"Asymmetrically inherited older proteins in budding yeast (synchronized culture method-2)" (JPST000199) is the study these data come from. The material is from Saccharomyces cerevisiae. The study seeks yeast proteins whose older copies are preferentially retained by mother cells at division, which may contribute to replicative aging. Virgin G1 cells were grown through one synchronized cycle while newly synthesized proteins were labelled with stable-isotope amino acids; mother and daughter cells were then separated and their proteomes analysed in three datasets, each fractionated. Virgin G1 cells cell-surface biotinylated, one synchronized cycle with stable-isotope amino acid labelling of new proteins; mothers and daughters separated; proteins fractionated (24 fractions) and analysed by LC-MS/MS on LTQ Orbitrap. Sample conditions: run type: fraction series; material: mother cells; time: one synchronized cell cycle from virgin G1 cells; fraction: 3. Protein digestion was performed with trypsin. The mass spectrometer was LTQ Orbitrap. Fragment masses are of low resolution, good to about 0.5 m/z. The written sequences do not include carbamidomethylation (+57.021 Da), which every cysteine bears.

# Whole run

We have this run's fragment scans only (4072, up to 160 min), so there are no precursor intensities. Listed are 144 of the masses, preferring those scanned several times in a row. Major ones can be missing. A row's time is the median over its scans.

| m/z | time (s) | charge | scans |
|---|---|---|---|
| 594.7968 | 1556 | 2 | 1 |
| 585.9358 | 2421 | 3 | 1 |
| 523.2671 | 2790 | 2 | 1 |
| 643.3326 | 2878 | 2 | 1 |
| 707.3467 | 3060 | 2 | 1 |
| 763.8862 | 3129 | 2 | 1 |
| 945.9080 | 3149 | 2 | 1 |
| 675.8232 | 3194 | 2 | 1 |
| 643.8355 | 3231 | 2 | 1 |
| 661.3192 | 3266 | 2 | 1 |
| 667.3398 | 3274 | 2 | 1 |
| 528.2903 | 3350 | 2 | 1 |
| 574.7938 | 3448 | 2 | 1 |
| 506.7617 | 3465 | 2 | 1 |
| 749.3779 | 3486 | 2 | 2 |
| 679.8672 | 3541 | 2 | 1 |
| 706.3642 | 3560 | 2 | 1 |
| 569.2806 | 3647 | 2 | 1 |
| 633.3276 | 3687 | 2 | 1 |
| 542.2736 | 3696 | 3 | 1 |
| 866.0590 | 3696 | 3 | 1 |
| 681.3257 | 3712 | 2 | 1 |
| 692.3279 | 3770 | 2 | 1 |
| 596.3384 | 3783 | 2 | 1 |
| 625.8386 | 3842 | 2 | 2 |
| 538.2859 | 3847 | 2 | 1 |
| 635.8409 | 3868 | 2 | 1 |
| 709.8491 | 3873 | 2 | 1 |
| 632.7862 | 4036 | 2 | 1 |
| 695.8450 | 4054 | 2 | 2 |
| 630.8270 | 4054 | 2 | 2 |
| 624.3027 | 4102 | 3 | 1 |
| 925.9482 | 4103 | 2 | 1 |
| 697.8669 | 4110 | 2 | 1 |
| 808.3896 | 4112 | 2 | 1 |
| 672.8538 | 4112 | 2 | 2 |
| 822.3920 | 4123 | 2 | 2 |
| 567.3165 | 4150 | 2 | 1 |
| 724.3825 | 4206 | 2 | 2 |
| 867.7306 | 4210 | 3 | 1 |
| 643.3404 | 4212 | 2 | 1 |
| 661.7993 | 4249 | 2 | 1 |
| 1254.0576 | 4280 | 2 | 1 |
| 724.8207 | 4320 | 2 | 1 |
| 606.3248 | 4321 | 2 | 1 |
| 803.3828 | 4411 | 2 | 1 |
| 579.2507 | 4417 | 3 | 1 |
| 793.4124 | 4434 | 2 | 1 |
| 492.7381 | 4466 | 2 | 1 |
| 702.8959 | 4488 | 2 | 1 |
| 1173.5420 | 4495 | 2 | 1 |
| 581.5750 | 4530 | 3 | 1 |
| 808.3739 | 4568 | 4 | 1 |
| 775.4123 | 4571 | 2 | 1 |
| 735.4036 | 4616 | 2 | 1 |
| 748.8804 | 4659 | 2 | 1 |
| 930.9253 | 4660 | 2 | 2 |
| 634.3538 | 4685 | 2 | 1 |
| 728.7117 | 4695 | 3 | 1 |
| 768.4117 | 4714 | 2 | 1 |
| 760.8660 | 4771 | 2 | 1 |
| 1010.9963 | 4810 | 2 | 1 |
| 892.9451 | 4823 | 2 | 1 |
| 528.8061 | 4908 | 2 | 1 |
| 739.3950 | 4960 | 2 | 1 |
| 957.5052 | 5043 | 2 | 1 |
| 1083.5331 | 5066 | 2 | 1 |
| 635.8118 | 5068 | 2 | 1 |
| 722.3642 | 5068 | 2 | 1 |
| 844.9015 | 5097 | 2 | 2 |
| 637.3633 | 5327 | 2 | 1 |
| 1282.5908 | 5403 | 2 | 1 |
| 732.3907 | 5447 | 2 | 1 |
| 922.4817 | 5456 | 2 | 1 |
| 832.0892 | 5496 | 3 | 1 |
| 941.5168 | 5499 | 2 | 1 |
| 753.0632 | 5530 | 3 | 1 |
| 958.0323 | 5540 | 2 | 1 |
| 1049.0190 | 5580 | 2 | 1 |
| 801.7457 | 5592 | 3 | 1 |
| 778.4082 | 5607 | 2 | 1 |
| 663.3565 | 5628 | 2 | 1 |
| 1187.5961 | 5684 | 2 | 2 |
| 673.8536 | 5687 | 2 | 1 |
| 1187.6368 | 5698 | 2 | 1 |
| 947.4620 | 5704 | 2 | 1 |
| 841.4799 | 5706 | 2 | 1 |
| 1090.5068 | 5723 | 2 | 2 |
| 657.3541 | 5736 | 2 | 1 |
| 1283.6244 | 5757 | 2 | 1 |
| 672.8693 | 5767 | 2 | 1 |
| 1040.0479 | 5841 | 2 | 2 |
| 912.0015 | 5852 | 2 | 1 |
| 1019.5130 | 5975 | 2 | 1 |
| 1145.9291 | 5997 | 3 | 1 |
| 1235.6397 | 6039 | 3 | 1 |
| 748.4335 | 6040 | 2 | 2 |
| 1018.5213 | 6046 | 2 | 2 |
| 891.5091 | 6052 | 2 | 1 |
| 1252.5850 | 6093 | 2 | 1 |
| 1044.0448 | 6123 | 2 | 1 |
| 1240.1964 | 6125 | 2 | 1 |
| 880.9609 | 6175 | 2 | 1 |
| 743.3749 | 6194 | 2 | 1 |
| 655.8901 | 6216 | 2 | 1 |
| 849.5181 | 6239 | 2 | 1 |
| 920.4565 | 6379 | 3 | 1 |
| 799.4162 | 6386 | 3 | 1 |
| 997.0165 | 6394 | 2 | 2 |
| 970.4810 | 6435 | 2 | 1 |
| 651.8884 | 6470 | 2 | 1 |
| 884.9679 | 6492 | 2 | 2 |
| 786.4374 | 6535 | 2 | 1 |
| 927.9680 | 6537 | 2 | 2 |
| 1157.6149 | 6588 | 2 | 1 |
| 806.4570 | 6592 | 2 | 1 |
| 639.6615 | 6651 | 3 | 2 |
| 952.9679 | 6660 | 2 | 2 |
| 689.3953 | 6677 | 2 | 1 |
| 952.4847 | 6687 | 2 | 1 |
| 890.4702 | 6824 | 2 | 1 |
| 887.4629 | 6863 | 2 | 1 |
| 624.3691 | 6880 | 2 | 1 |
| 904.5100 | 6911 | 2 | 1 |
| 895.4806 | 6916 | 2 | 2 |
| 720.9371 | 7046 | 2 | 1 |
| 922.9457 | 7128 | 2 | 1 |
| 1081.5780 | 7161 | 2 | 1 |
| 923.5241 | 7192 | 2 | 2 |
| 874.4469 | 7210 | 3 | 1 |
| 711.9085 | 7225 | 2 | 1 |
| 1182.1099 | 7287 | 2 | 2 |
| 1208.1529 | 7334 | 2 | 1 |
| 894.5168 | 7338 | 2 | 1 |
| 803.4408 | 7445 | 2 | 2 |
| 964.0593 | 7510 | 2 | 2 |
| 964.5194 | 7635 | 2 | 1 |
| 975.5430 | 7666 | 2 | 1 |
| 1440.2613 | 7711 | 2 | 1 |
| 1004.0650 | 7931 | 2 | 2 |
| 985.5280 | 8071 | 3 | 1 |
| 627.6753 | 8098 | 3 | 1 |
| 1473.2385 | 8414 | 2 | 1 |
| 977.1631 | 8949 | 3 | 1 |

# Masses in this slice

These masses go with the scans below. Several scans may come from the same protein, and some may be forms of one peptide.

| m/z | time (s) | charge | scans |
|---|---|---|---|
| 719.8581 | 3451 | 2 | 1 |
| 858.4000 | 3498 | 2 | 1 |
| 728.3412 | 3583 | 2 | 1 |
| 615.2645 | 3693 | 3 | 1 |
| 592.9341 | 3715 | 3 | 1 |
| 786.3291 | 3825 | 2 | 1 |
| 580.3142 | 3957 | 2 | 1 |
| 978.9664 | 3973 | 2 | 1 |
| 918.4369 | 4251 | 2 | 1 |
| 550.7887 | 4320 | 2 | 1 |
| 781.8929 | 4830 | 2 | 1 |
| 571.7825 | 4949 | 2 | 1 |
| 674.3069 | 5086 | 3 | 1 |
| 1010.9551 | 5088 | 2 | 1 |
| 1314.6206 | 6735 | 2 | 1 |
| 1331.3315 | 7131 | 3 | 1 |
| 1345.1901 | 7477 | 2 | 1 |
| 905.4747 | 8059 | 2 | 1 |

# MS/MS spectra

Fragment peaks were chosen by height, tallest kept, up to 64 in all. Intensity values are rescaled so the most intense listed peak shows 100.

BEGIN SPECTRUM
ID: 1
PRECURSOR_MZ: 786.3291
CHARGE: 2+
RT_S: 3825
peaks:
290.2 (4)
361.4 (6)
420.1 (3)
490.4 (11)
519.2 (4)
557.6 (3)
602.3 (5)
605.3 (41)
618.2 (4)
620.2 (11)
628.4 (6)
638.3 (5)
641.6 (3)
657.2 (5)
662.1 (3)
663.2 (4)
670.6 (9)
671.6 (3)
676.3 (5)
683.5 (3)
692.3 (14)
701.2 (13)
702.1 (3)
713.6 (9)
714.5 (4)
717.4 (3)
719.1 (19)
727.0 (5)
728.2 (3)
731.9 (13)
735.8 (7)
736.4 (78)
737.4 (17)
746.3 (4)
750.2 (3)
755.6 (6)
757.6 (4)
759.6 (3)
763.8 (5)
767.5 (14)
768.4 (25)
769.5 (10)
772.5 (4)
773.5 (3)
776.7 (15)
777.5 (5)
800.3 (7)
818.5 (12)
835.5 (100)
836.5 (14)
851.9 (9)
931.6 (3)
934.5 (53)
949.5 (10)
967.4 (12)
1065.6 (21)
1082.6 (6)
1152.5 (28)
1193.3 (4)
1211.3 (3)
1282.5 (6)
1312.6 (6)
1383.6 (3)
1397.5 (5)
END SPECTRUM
What it could be:
1. TSACSMVVMDEADR: 0.99
Protein: ATP-dependent rRNA helicase SPB4 (SPB4, P25808)
Fragment annotation: y2 290.2; y3 361.4; b4 420.1; y4 490.4; y5 605.3; b6-H2O 620.2; b6 638.3; y12(2+) 692.3; y6 736.4; b7 737.4; b8-H2O or y7-NH3 818.5; y7 835.5; b8 836.5; y8 934.5; b9-H2O 949.5; b9 967.4; y9 1065.6; b10 1082.6; y10 1152.5; b12 1282.5; y11 1312.6; y12 1383.6; b13 1397.5

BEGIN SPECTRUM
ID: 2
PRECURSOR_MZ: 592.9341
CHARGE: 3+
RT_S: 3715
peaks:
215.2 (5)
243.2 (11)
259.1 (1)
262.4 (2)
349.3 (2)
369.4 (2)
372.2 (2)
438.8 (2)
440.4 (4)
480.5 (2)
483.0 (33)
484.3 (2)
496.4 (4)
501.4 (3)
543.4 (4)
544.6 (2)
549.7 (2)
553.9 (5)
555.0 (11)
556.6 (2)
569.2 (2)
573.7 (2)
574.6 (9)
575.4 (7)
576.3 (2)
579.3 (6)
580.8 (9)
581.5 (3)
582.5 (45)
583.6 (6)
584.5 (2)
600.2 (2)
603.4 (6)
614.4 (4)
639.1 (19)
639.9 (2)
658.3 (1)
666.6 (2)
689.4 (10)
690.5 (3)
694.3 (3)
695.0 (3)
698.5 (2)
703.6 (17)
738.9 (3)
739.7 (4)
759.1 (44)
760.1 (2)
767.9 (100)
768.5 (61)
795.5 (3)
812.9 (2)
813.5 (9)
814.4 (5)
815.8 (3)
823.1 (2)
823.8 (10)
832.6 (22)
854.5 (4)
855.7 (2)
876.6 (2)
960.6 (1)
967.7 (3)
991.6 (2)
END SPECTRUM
What it could be:
1. IEEELGDDCIYAGHR: 0.99
Protein: Enolase-related protein 1 (ERR1, P0CX10) (or a close relative)
Fragment annotation: a2 215.2; b2 243.2; y3 369.4; y7(2+) 438.8; y4 440.4; y8(2+) 496.4; b4 501.4; y9(2+) 553.9; y10(2+) 582.5; y5 603.4; b5 614.4; y11(2+) 639.1; y12(2+) 703.6; y13-H2O(2+) 759.1; y13(2+) 767.9; y14-H2O(2+) or y14-NH3(2+) 823.8; y14(2+) 832.6; y8 991.6

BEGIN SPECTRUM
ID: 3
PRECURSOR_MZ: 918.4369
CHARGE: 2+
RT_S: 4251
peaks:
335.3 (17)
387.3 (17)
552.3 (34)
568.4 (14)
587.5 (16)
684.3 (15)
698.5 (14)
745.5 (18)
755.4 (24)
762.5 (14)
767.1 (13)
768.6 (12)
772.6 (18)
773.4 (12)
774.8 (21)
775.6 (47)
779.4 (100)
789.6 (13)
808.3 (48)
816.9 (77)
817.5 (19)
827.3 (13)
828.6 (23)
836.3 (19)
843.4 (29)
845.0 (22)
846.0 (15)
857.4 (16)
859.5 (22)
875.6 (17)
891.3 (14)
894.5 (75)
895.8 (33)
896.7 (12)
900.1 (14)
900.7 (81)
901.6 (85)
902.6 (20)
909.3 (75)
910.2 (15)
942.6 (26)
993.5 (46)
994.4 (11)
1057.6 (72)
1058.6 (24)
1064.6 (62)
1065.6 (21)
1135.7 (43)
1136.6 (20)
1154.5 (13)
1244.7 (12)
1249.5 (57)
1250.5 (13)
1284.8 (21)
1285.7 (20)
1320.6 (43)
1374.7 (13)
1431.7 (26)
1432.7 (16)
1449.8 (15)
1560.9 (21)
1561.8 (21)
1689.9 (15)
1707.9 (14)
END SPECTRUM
What it could be:
1. KEEEANAAVDNIFEEK: 0.99
Protein: mRNA-capping enzyme subunit beta (CET1, O13297)
Fragment annotation: b3 387.3; y4 552.3; y10(2+) 568.4; b6-NH3 684.3; b7-NH3 755.4; y6 779.4; b8 843.4; y7 894.5; precursor-H2O(2+) 909.3; b9 942.6; y8 993.5; y8 isotope 994.4; b10 1057.6; b10 isotope 1058.6; y9 1064.6; y9 isotope 1065.6; y10 1135.7; y10 isotope 1136.6; b11-NH3 1154.5; y11 1249.5; y11 isotope 1250.5; b12 1284.8; b12 isotope 1285.7; y12 1320.6; b13 1431.7; y13 1449.8; y15 1707.9

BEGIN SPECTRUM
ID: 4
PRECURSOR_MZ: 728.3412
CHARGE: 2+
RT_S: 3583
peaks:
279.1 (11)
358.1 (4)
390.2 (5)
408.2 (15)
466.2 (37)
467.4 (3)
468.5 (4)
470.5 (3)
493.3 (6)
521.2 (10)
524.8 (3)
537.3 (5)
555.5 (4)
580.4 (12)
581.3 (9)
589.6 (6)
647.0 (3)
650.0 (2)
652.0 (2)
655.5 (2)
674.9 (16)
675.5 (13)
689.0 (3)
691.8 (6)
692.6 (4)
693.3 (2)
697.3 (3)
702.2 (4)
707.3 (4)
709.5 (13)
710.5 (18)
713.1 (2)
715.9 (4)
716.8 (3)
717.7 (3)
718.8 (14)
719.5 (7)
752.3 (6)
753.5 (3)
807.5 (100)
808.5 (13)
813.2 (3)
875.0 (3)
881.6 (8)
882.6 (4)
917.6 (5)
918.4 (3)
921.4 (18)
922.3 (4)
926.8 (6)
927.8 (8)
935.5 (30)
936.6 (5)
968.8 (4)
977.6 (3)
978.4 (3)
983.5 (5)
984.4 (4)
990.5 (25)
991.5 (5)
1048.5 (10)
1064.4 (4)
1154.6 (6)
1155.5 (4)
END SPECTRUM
What it could be:
1. YDEIKPEDFGSR: 0.99
Protein: Protein GTS1 (GTS1, P40956)
Fragment annotation: b2 279.1; b3-H2O 390.2; b3 408.2; y4 466.2; y4 isotope 467.4; a4 493.3; b4 521.2; y9(2+) 524.8; y10-H2O(2+) 580.4; y5 581.3; y6-NH3 693.3; y6 710.5; y7 807.5; y7 isotope 808.5; y8-H2O 917.6; y8 935.5; y8 isotope 936.6; b8 990.5; b8 isotope 991.5; y9 1048.5

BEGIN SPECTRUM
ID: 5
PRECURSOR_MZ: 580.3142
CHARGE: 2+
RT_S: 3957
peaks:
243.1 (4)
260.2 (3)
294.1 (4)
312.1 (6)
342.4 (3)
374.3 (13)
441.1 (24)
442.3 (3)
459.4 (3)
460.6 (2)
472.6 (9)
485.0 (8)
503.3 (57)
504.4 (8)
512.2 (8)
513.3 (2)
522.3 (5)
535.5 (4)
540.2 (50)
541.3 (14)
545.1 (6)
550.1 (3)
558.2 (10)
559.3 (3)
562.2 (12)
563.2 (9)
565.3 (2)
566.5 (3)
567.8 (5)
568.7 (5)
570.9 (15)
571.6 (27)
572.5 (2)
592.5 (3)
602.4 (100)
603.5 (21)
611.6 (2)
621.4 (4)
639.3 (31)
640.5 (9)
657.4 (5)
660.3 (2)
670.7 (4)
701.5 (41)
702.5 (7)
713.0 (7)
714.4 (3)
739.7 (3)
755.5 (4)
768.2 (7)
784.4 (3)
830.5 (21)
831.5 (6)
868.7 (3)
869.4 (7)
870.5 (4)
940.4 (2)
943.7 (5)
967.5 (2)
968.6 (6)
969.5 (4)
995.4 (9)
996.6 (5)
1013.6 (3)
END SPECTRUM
What it could be:
1. ESIEVVENIK: 0.99
Protein: Ribosome quality control complex subunit 1 (RQC1, Q05468)
Fragment annotation: y2 260.2; y3 374.3; b4-H2O 441.1; b4-H2O isotope 442.3; y8(2+) 472.6; y4 503.3; y4 isotope 504.4; b5 558.2; b5 isotope 559.3; precursor-H2O(2+) 571.6; y5 602.4; y5 isotope 603.5; b6 657.4; y6 701.5; y6 isotope 702.5; y7 830.5; y7 isotope 831.5; b9-H2O 995.4

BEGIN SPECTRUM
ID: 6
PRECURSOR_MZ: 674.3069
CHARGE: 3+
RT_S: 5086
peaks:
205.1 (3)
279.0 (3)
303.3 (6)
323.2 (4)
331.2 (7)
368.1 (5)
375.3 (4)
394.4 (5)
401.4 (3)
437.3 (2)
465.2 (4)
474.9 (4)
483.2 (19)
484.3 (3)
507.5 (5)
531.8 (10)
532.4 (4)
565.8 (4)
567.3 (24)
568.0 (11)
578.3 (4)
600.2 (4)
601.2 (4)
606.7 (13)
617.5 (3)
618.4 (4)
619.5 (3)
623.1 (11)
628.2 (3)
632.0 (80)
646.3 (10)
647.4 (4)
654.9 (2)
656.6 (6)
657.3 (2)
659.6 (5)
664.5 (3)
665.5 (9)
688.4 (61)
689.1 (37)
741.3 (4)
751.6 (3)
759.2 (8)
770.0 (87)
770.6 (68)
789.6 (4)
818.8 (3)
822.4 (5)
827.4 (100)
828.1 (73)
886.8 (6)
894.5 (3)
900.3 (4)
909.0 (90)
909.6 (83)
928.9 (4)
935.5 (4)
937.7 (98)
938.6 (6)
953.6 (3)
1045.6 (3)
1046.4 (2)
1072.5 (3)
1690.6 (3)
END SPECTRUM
What it could be:
1. FGYDYIEANFPEEDRR: 0.99
Protein: Ribosomal RNA-processing protein 12 (RRP12, Q12754)
Fragment annotation: b2 205.1; y2 331.2; b3 368.1; y6(2+) 401.4; b4-H2O 465.2; y7(2+) 474.9; b4 483.2; b4 isotope 484.3; y8(2+) 531.8; y9(2+) 567.3; y14(3+) 606.7; y10-H2O(2+) or y10-NH3(2+) 623.1; b5-H2O 628.2; y10(2+) 632.0; b5 646.3; b5 isotope 647.4; b11(2+) 659.6; y11(2+) 688.4; b6-H2O 741.3; b6 759.2; y12(2+) 770.0; y13(2+) 827.4; y14(2+) 909.0; y15(2+) 937.7; b14 1690.6

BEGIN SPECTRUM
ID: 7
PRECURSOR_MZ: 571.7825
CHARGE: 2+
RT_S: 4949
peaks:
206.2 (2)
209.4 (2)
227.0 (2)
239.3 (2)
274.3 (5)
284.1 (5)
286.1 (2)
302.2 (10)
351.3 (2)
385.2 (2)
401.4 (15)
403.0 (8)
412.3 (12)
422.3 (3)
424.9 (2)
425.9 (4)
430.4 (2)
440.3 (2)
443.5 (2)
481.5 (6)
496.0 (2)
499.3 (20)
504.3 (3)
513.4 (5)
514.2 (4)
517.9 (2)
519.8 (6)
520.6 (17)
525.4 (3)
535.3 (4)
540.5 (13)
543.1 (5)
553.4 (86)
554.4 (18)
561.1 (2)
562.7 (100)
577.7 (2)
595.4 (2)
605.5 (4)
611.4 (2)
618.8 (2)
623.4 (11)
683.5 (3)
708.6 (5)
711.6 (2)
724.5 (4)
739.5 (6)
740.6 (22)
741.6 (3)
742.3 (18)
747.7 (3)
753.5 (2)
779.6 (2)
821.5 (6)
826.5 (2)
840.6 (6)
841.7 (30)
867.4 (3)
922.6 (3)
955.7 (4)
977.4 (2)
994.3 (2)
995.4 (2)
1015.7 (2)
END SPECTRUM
What it could be:
1. DWTGYLPER(+6): 0.98
Protein: Histidine--tRNA ligase, mitochondrial (HTS1, P07263)
Fragment annotation: a2 274.3; b2-H2O 284.1; b2 302.2; y7-H2O(2+) 412.3; y4 520.6; precursor-H2O(2+) 562.7; a5 595.4; b5-H2O 605.5; b5 623.4; y5 683.5; y6 740.6; y6 isotope 741.6; y7 841.7

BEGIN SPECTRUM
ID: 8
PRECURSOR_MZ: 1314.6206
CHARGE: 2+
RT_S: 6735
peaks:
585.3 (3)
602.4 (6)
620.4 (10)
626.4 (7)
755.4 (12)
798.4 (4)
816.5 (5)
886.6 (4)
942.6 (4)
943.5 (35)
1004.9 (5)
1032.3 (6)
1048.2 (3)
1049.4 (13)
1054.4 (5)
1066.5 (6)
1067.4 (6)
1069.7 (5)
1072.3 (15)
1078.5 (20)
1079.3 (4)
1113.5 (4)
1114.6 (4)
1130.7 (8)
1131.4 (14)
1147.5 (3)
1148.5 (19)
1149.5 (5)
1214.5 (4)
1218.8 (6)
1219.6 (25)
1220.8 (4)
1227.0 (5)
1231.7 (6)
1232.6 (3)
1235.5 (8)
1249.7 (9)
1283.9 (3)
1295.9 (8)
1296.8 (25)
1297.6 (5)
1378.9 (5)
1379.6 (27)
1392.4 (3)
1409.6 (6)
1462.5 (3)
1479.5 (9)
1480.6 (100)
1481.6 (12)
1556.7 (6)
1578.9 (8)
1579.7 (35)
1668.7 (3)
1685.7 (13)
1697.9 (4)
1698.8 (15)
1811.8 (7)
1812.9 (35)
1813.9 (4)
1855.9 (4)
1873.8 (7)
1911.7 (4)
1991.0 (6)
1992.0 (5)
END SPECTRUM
What it could be: unknown

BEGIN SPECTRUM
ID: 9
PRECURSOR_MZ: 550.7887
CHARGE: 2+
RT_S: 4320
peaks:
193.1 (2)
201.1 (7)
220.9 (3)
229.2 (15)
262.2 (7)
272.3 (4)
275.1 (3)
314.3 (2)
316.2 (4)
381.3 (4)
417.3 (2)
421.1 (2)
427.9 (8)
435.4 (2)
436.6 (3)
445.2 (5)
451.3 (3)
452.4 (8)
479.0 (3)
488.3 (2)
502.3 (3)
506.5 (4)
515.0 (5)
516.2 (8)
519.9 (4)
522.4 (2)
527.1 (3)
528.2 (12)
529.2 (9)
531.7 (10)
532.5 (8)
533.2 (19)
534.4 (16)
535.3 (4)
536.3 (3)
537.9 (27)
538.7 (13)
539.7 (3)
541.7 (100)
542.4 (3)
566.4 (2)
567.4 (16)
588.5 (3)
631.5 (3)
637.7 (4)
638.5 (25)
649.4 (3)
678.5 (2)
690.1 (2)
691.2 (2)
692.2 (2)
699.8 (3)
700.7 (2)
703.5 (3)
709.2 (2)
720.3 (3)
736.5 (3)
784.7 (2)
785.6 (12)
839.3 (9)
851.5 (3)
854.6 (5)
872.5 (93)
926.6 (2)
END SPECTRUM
What it could be:
1. VESFADALSR(+6): 0.99
Protein: Protein SNQ2 (SNQ2, P32568)
Fragment annotation: a2 201.1; b2 229.2; b3 316.2; y3 381.3; y8-H2O(2+) 427.9; b4-H2O 445.2; y4 452.4; b5-H2O 516.2; precursor-H2O(2+) 541.7; y5 567.4; b6-H2O 631.5; y6 638.5; b6 649.4; b7 720.3; y7 785.6; y8-H2O 854.6; y8 872.5

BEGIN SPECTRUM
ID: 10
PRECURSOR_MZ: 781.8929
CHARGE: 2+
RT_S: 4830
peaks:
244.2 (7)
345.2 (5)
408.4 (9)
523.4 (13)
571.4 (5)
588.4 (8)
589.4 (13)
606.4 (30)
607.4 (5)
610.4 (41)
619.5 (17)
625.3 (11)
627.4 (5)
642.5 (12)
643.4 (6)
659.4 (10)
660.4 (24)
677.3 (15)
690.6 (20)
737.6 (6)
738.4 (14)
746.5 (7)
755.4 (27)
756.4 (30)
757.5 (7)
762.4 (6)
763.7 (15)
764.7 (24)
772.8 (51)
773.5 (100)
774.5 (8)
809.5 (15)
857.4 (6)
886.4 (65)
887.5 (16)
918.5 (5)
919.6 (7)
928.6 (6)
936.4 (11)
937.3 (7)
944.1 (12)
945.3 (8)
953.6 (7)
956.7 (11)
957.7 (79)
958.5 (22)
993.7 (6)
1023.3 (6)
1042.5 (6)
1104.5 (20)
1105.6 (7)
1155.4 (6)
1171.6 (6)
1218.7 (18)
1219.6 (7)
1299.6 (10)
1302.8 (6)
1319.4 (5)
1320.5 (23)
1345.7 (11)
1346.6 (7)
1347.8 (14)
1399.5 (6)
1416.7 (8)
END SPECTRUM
What it could be:
1. TNENFAIYSDALAK(+6): 0.99
Protein: Isoamyl acetate-hydrolyzing esterase (IAH1, P41734)
Fragment annotation: b3 345.2; y4 408.4; y5 523.4; b5-H2O 588.4; b5-NH3 589.4; b5 606.4; b5 isotope 607.4; y6 610.4; b6-H2O 659.4; b6-NH3 660.4; b6 677.3; y7-H2O 755.4; y7-NH3 756.4; y7-NH3 isotope 757.5; a7 762.4; precursor-H2O(2+) 772.8; y7 773.5; y7 isotope 774.5; y8 886.4; y8 isotope 887.5; b8-NH3 936.4; b8-NH3 isotope 937.3; b8 953.6; y9 957.7; y9 isotope 958.5; y10 1104.5; y10 isotope 1105.6; b10 1155.4; y11 1218.7; y11 isotope 1219.6; y12 1347.8

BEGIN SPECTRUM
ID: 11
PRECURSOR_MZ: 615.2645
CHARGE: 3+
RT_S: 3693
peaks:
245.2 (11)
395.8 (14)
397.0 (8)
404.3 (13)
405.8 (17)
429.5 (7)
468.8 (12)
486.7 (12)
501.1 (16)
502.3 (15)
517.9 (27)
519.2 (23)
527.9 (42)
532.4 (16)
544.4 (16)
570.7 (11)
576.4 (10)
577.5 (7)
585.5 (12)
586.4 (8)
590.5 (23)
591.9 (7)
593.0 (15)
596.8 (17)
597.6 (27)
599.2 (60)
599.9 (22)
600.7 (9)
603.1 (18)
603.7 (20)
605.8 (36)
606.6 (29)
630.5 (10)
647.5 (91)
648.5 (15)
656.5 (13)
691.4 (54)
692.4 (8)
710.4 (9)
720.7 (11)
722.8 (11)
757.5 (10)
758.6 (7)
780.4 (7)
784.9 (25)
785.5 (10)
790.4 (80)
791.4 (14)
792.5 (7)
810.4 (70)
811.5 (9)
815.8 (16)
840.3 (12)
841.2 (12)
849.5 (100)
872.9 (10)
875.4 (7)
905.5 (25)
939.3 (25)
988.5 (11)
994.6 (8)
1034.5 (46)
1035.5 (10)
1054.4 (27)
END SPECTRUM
What it could be:
1. HNYEFVDEYDQQEK: 0.99
Protein: U3 small nucleolar RNA-associated protein 12 (DIP2, Q12220)
Fragment annotation: b6(2+) 395.8; y3 404.3; y6(2+) 405.8; b8(2+) 517.9; y8(2+) 527.9; y4 532.4; b4 544.4; b9(2+) 599.2; y5 647.5; y5 isotope 648.5; b5 691.4; b5 isotope 692.4; b12(2+) 784.9; b6 790.4; b6 isotope 791.4; y6 810.4; y6 isotope 811.5; b13(2+) 849.5; b7 905.5; b8 1034.5; b8 isotope 1035.5; y8 1054.4

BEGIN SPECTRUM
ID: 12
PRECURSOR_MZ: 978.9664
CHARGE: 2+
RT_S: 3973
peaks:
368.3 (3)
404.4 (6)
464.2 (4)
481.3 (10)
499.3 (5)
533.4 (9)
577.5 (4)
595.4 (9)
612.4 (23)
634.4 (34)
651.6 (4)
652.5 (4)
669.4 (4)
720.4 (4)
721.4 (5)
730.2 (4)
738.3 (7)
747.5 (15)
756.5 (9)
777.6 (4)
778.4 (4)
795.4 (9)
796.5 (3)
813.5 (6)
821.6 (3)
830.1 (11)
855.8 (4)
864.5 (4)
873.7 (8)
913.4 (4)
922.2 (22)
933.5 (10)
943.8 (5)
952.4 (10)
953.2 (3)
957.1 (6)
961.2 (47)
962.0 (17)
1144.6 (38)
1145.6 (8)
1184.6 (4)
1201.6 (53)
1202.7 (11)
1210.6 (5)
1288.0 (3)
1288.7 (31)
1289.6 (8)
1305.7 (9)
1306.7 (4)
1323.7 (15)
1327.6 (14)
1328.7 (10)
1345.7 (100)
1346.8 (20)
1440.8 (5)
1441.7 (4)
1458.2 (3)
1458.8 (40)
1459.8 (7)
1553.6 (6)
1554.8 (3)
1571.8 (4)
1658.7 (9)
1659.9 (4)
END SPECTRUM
What it could be:
1. NPSSIIGSGPNGEITENDR: 0.99
Protein: Actin cytoskeleton-regulatory complex protein PAN1 (PAN1, P32521)
Fragment annotation: b4-H2O 368.3; y3 404.4; b5-H2O 481.3; b5 499.3; y4 533.4; b6-NH3 595.4; b6 612.4; y5 634.4; b7 669.4; y14(2+) 730.2; b8-H2O 738.3; y6 747.5; b8 756.5; b9-H2O 795.4; b9 813.5; y16(2+) 830.1; y17-H2O(2+) 864.5; y17(2+) 873.7; y18(2+) 922.2; y8 933.5; y10 1144.6; y10 isotope 1145.6; y11-NH3 1184.6; y11 1201.6; y11 isotope 1202.7; b13 1210.6; y12 1288.7; y12 isotope 1289.6; b14-H2O 1305.7; b14 1323.7; y13-H2O 1327.6; y13-H2O isotope 1328.7; y13 1345.7; y13 isotope 1346.8; y14-H2O 1440.8; y14 1458.8; y14 isotope 1459.8; y15 1571.8; y16 1658.7; y16 isotope 1659.9

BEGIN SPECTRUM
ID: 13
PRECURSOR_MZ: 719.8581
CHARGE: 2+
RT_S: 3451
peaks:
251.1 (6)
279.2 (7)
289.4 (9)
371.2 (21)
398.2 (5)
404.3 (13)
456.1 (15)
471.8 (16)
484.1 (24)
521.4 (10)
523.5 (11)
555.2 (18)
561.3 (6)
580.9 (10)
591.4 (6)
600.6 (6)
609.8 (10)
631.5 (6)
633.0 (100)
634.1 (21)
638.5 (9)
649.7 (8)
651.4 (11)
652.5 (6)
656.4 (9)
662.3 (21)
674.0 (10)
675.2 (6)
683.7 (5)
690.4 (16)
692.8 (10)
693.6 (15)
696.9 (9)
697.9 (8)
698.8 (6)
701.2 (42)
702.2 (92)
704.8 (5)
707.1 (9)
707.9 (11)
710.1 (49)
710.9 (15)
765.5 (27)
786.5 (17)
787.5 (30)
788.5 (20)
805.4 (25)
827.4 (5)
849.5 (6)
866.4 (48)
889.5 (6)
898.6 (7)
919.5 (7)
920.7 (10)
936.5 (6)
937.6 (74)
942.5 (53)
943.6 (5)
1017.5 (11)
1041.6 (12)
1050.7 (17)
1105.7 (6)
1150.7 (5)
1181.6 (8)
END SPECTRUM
What it could be:
1. EQMIATNQLDNR(+6): 0.99
Protein: Phospholipid-transporting ATPase DNF1 (DNF1, P32660)
Fragment annotation: b3-H2O 371.2; y4 523.5; b5-H2O 555.2; y10(2+) 591.4; y5 651.4; y5 isotope 652.5; b6-H2O 656.4; y6 765.5; b7 788.5; y7-NH3 849.5; y7 866.4; b8-H2O 898.6; y8-H2O 919.5; y8 937.6; y9 1050.7; y10 1181.6

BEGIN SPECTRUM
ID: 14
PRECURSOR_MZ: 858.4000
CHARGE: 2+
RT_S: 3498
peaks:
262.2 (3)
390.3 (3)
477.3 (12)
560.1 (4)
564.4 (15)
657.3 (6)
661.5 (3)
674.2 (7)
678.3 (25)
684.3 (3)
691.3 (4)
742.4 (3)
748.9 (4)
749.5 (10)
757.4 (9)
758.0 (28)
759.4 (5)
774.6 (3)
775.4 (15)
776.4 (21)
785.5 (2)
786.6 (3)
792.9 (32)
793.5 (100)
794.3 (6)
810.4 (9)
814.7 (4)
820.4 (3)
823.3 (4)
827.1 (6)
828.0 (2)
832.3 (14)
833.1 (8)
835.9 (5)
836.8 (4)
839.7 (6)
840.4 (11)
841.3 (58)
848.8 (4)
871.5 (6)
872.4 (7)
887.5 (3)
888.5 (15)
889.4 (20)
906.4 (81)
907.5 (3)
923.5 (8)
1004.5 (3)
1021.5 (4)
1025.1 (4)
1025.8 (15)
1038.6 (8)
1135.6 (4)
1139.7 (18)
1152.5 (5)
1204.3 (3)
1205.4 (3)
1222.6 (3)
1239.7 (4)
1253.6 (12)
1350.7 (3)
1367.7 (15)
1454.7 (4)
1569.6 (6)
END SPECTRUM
What it could be:
1. SNFNNNLIDNSSQDK(+6): 0.90
Protein: Actin cytoskeleton-regulatory complex protein PAN1 (PAN1, P32521)
Fragment annotation: b5-NH3 560.1; b6-NH3 674.2; y6 684.3; b6 691.3; y13(2+) 758.0; a7 776.4; b7-H2O 786.6; a8 889.4; a9 1004.5; y9 1025.8; y10 1139.7; y11 1253.6; y12-NH3 1350.7; y12 1367.7

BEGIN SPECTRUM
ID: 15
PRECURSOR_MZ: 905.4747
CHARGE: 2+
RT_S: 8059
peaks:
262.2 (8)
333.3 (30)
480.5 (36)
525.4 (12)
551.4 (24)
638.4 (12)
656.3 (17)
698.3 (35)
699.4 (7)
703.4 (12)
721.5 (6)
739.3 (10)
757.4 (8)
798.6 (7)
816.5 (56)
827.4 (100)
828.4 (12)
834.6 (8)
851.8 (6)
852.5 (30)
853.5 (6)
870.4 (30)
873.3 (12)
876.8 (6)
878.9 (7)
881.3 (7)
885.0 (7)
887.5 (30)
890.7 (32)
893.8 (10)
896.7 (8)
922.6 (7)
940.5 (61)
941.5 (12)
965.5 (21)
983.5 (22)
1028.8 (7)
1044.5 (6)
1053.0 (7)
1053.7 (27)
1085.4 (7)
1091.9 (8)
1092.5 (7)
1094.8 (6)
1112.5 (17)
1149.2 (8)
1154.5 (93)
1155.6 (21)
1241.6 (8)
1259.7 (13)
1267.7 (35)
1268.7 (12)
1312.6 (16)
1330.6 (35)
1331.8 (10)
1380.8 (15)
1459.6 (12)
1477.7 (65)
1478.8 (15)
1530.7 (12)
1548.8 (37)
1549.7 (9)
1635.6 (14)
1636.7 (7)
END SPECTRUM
What it could be:
1. SDGGLLITLLEM(ox)AFASR: 0.99
Protein: Phosphoribosylformylglycinamidine synthase (ADE6, P38972)
Fragment annotation: y2 262.2; y3 333.3; y4 480.5; b6-H2O 525.4; y5 551.4; b7-H2O 638.4; b7 656.3; y6 698.3; y6 isotope 699.4; b8-H2O 739.3; b8 757.4; y7 827.4; y7 isotope 828.4; b9-H2O 852.5; b9-H2O isotope 853.5; b9 870.4; precursor-H2O(2+) 896.7; y8-H2O 922.6; y8 940.5; y8 isotope 941.5; b10-H2O 965.5; b10 983.5; y9 1053.7; b11-H2O 1094.8; b11 1112.5; y10 1154.5; y10 isotope 1155.6; b12-H2O 1241.6; b12 1259.7; y11 1267.7; y11 isotope 1268.7; b13-H2O 1312.6; b13 1330.6; b13 isotope 1331.8; y12 1380.8; b14-H2O 1459.6; b14 1477.7; b14 isotope 1478.8; b15-H2O 1530.7; b15 1548.8; b15 isotope 1549.7; b16 1635.6; b16 isotope 1636.7

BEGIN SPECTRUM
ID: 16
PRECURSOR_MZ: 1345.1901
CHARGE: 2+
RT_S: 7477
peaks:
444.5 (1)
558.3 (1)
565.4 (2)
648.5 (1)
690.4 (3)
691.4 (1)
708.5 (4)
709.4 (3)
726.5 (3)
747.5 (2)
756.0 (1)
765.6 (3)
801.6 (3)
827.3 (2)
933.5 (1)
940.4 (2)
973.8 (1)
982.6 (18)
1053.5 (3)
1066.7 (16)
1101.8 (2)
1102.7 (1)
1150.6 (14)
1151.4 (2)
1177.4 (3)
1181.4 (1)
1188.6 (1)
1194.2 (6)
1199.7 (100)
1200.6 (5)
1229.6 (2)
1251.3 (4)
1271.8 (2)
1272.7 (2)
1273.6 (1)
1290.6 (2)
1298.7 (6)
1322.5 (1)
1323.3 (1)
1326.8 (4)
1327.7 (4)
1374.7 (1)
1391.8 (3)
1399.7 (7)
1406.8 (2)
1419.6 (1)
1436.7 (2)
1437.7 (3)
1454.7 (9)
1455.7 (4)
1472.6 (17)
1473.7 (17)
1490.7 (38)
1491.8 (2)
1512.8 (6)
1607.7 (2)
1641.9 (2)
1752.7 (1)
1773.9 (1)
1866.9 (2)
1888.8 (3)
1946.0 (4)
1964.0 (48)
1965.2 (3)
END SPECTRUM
What it could be:
1. STNSPAPAPPQELTVPWDDIEALLK: 0.99
Protein: Ubiquitin-like protein MDY2 (MDY2, Q12285)
Fragment annotation: b8-H2O 708.5; b8 726.5; y7 801.6; y17(2+) 982.6; y19(2+) 1066.7; y21(2+) 1150.6; b12 1177.4; y22(2+) 1194.2; y10 1199.7; y10 isotope 1200.6; y23(2+) 1251.3; b13 1290.6; y11 1298.7; b14-NH3 1374.7; b14 1391.8; y12 1399.7; b15-H2O 1472.6; b15-NH3 1473.7; b15 1490.7; b15 isotope 1491.8; y13 1512.8; b17 1773.9; y16 1866.9; b18 1888.8; y17-H2O 1946.0; y17 1964.0; y17 isotope 1965.2

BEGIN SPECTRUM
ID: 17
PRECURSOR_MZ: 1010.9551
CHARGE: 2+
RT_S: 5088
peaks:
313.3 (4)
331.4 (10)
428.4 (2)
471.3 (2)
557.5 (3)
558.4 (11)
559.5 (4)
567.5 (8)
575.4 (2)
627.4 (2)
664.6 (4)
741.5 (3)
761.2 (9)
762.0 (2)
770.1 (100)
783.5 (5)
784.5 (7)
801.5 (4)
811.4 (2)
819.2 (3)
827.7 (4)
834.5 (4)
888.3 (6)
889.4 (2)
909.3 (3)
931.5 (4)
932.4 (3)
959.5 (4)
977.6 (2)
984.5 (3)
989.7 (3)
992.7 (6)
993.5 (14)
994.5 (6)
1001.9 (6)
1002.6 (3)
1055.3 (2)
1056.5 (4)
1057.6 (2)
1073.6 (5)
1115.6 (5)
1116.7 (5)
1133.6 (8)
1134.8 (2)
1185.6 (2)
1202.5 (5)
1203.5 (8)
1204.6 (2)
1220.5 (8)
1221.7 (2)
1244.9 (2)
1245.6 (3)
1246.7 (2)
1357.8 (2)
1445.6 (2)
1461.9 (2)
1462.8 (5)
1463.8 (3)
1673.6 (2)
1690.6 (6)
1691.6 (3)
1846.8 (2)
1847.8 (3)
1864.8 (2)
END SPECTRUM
Same neutral mass as scan 6, at another charge and at about the same time. Recurring here: that scan's b14, y2, y9(2+) and y12(2+).
What it could be:
1. FGYDYIEANFPEEDRR: 0.99
Protein: Ribosomal RNA-processing protein 12 (RRP12, Q12754)
Fragment annotation: y2-H2O 313.3; y2 331.4; y4-NH3 or y9-H2O(2+) 558.4; y9(2+) 567.5; y4 575.4; b6-H2O 741.5; y12-H2O(2+) 761.2; y12(2+) 770.1; y6-H2O 783.5; y6-NH3 784.5; y6 801.5; b7 888.3; b7 isotope 889.4; b8 959.5; precursor-H2O(2+) 1001.9; b9-NH3 1056.5; b9-NH3 isotope 1057.6; b9 1073.6; y9-H2O 1115.6; y9-NH3 1116.7; y9 1133.6; y9 isotope 1134.8; b10-H2O 1202.5; b10-NH3 1203.5; b10-NH3 isotope 1204.6; b10 1220.5; b10 isotope 1221.7; y10-NH3 1245.6; y10-NH3 isotope 1246.7; b14-NH3 1673.6; b14 1690.6; b14 isotope 1691.6; b15 1846.8

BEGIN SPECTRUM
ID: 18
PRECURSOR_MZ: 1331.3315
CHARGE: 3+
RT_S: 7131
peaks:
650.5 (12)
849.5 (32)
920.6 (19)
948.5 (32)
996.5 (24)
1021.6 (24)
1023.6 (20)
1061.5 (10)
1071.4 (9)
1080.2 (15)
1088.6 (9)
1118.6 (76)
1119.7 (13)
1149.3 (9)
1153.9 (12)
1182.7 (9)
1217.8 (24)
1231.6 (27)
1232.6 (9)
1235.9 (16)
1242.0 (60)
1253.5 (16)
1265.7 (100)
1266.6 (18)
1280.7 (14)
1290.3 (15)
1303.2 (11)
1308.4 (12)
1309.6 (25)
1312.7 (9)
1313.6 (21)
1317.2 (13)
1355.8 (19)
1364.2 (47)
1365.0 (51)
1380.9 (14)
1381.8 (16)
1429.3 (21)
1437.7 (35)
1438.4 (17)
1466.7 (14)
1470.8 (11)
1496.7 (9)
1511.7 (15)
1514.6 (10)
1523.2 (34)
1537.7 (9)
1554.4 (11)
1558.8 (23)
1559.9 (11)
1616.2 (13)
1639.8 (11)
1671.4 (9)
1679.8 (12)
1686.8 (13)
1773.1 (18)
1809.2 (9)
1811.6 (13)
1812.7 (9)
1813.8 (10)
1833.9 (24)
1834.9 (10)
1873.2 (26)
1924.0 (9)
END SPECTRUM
What it could be:
1. GPDPEVYQHEIPGGQLTNLLFQAQQLGLGEQWAETK: 0.90
Protein: Pyruvate carboxylase 2 (PYC2, P32327) (or a close relative)
Fragment annotation: y8 948.5; b9 or b19(2+) 1023.6; y9 1061.5; b20(2+) 1080.2; y10 1118.6; y10 isotope 1119.7; b21(2+) 1153.9; b22(2+) 1217.8; y11 1231.6; y11 isotope 1232.6; y33(3+) 1242.0; b23(2+) 1253.5; b11 1265.7; b11 isotope 1266.6; b24-H2O(2+) 1308.4; b24(2+) 1317.2; y25(2+) 1364.2; b26(2+) 1437.7; b27(2+) 1466.7; y13-NH3 1470.8; b28(2+) 1523.2; y14 1558.8; y14 isotope 1559.9; b30(2+) 1616.2; b31(2+) 1679.8; y15 1686.8; b32(2+) 1773.1; y16 1833.9; y16 isotope 1834.9; b34(2+) 1873.2

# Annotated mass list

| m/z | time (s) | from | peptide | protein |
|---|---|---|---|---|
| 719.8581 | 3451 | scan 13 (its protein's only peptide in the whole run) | EQMIATNQLDNR(+6) | DNF1 (rests on one peptide) |
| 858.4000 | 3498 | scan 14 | SNFNNNLIDNSSQDK(+6) | PAN1 |
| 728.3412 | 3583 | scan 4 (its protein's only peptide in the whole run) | YDEIKPEDFGSR | GTS1 (rests on one peptide) |
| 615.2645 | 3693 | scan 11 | HNYEFVDEYDQQEK | DIP2 |
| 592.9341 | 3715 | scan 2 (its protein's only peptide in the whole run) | IEEELGDDCIYAGHR | ERR1 (or a close relative) (rests on one peptide) |
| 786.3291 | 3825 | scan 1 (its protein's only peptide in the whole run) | TSACSMVVMDEADR | SPB4 (rests on one peptide) |
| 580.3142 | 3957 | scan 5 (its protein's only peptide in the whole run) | ESIEVVENIK | RQC1 (rests on one peptide) |
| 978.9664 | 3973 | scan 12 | NPSSIIGSGPNGEITENDR | PAN1 |
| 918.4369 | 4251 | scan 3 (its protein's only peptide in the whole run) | KEEEANAAVDNIFEEK | CET1 (rests on one peptide) |
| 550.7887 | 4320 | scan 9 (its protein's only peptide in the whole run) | VESFADALSR(+6) | SNQ2 (rests on one peptide) |
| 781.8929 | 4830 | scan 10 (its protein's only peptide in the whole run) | TNENFAIYSDALAK(+6) | IAH1 (rests on one peptide) |
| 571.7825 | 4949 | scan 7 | DWTGYLPER(+6) | HTS1 |
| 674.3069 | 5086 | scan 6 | FGYDYIEANFPEEDRR | RRP12 |
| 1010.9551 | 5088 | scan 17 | FGYDYIEANFPEEDRR | RRP12 |
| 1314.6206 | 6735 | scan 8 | unknown | - |
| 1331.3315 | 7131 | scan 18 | GPDPEVYQHEIPGGQLTNLLFQAQQLGLGEQWAETK | PYC2 (or a close relative) |
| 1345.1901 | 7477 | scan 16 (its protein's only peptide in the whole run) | STNSPAPAPPQELTVPWDDIEALLK | MDY2 (rests on one peptide) |
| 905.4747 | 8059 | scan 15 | SDGGLLITLLEM(ox)AFASR | ADE6 |

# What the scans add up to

- Scans 12 and 14: 2 peptides of Actin cytoskeleton-regulatory complex protein PAN1 (PAN1, P32521). These scans cover residues 581-595 and 855-873 of its 1480 residues.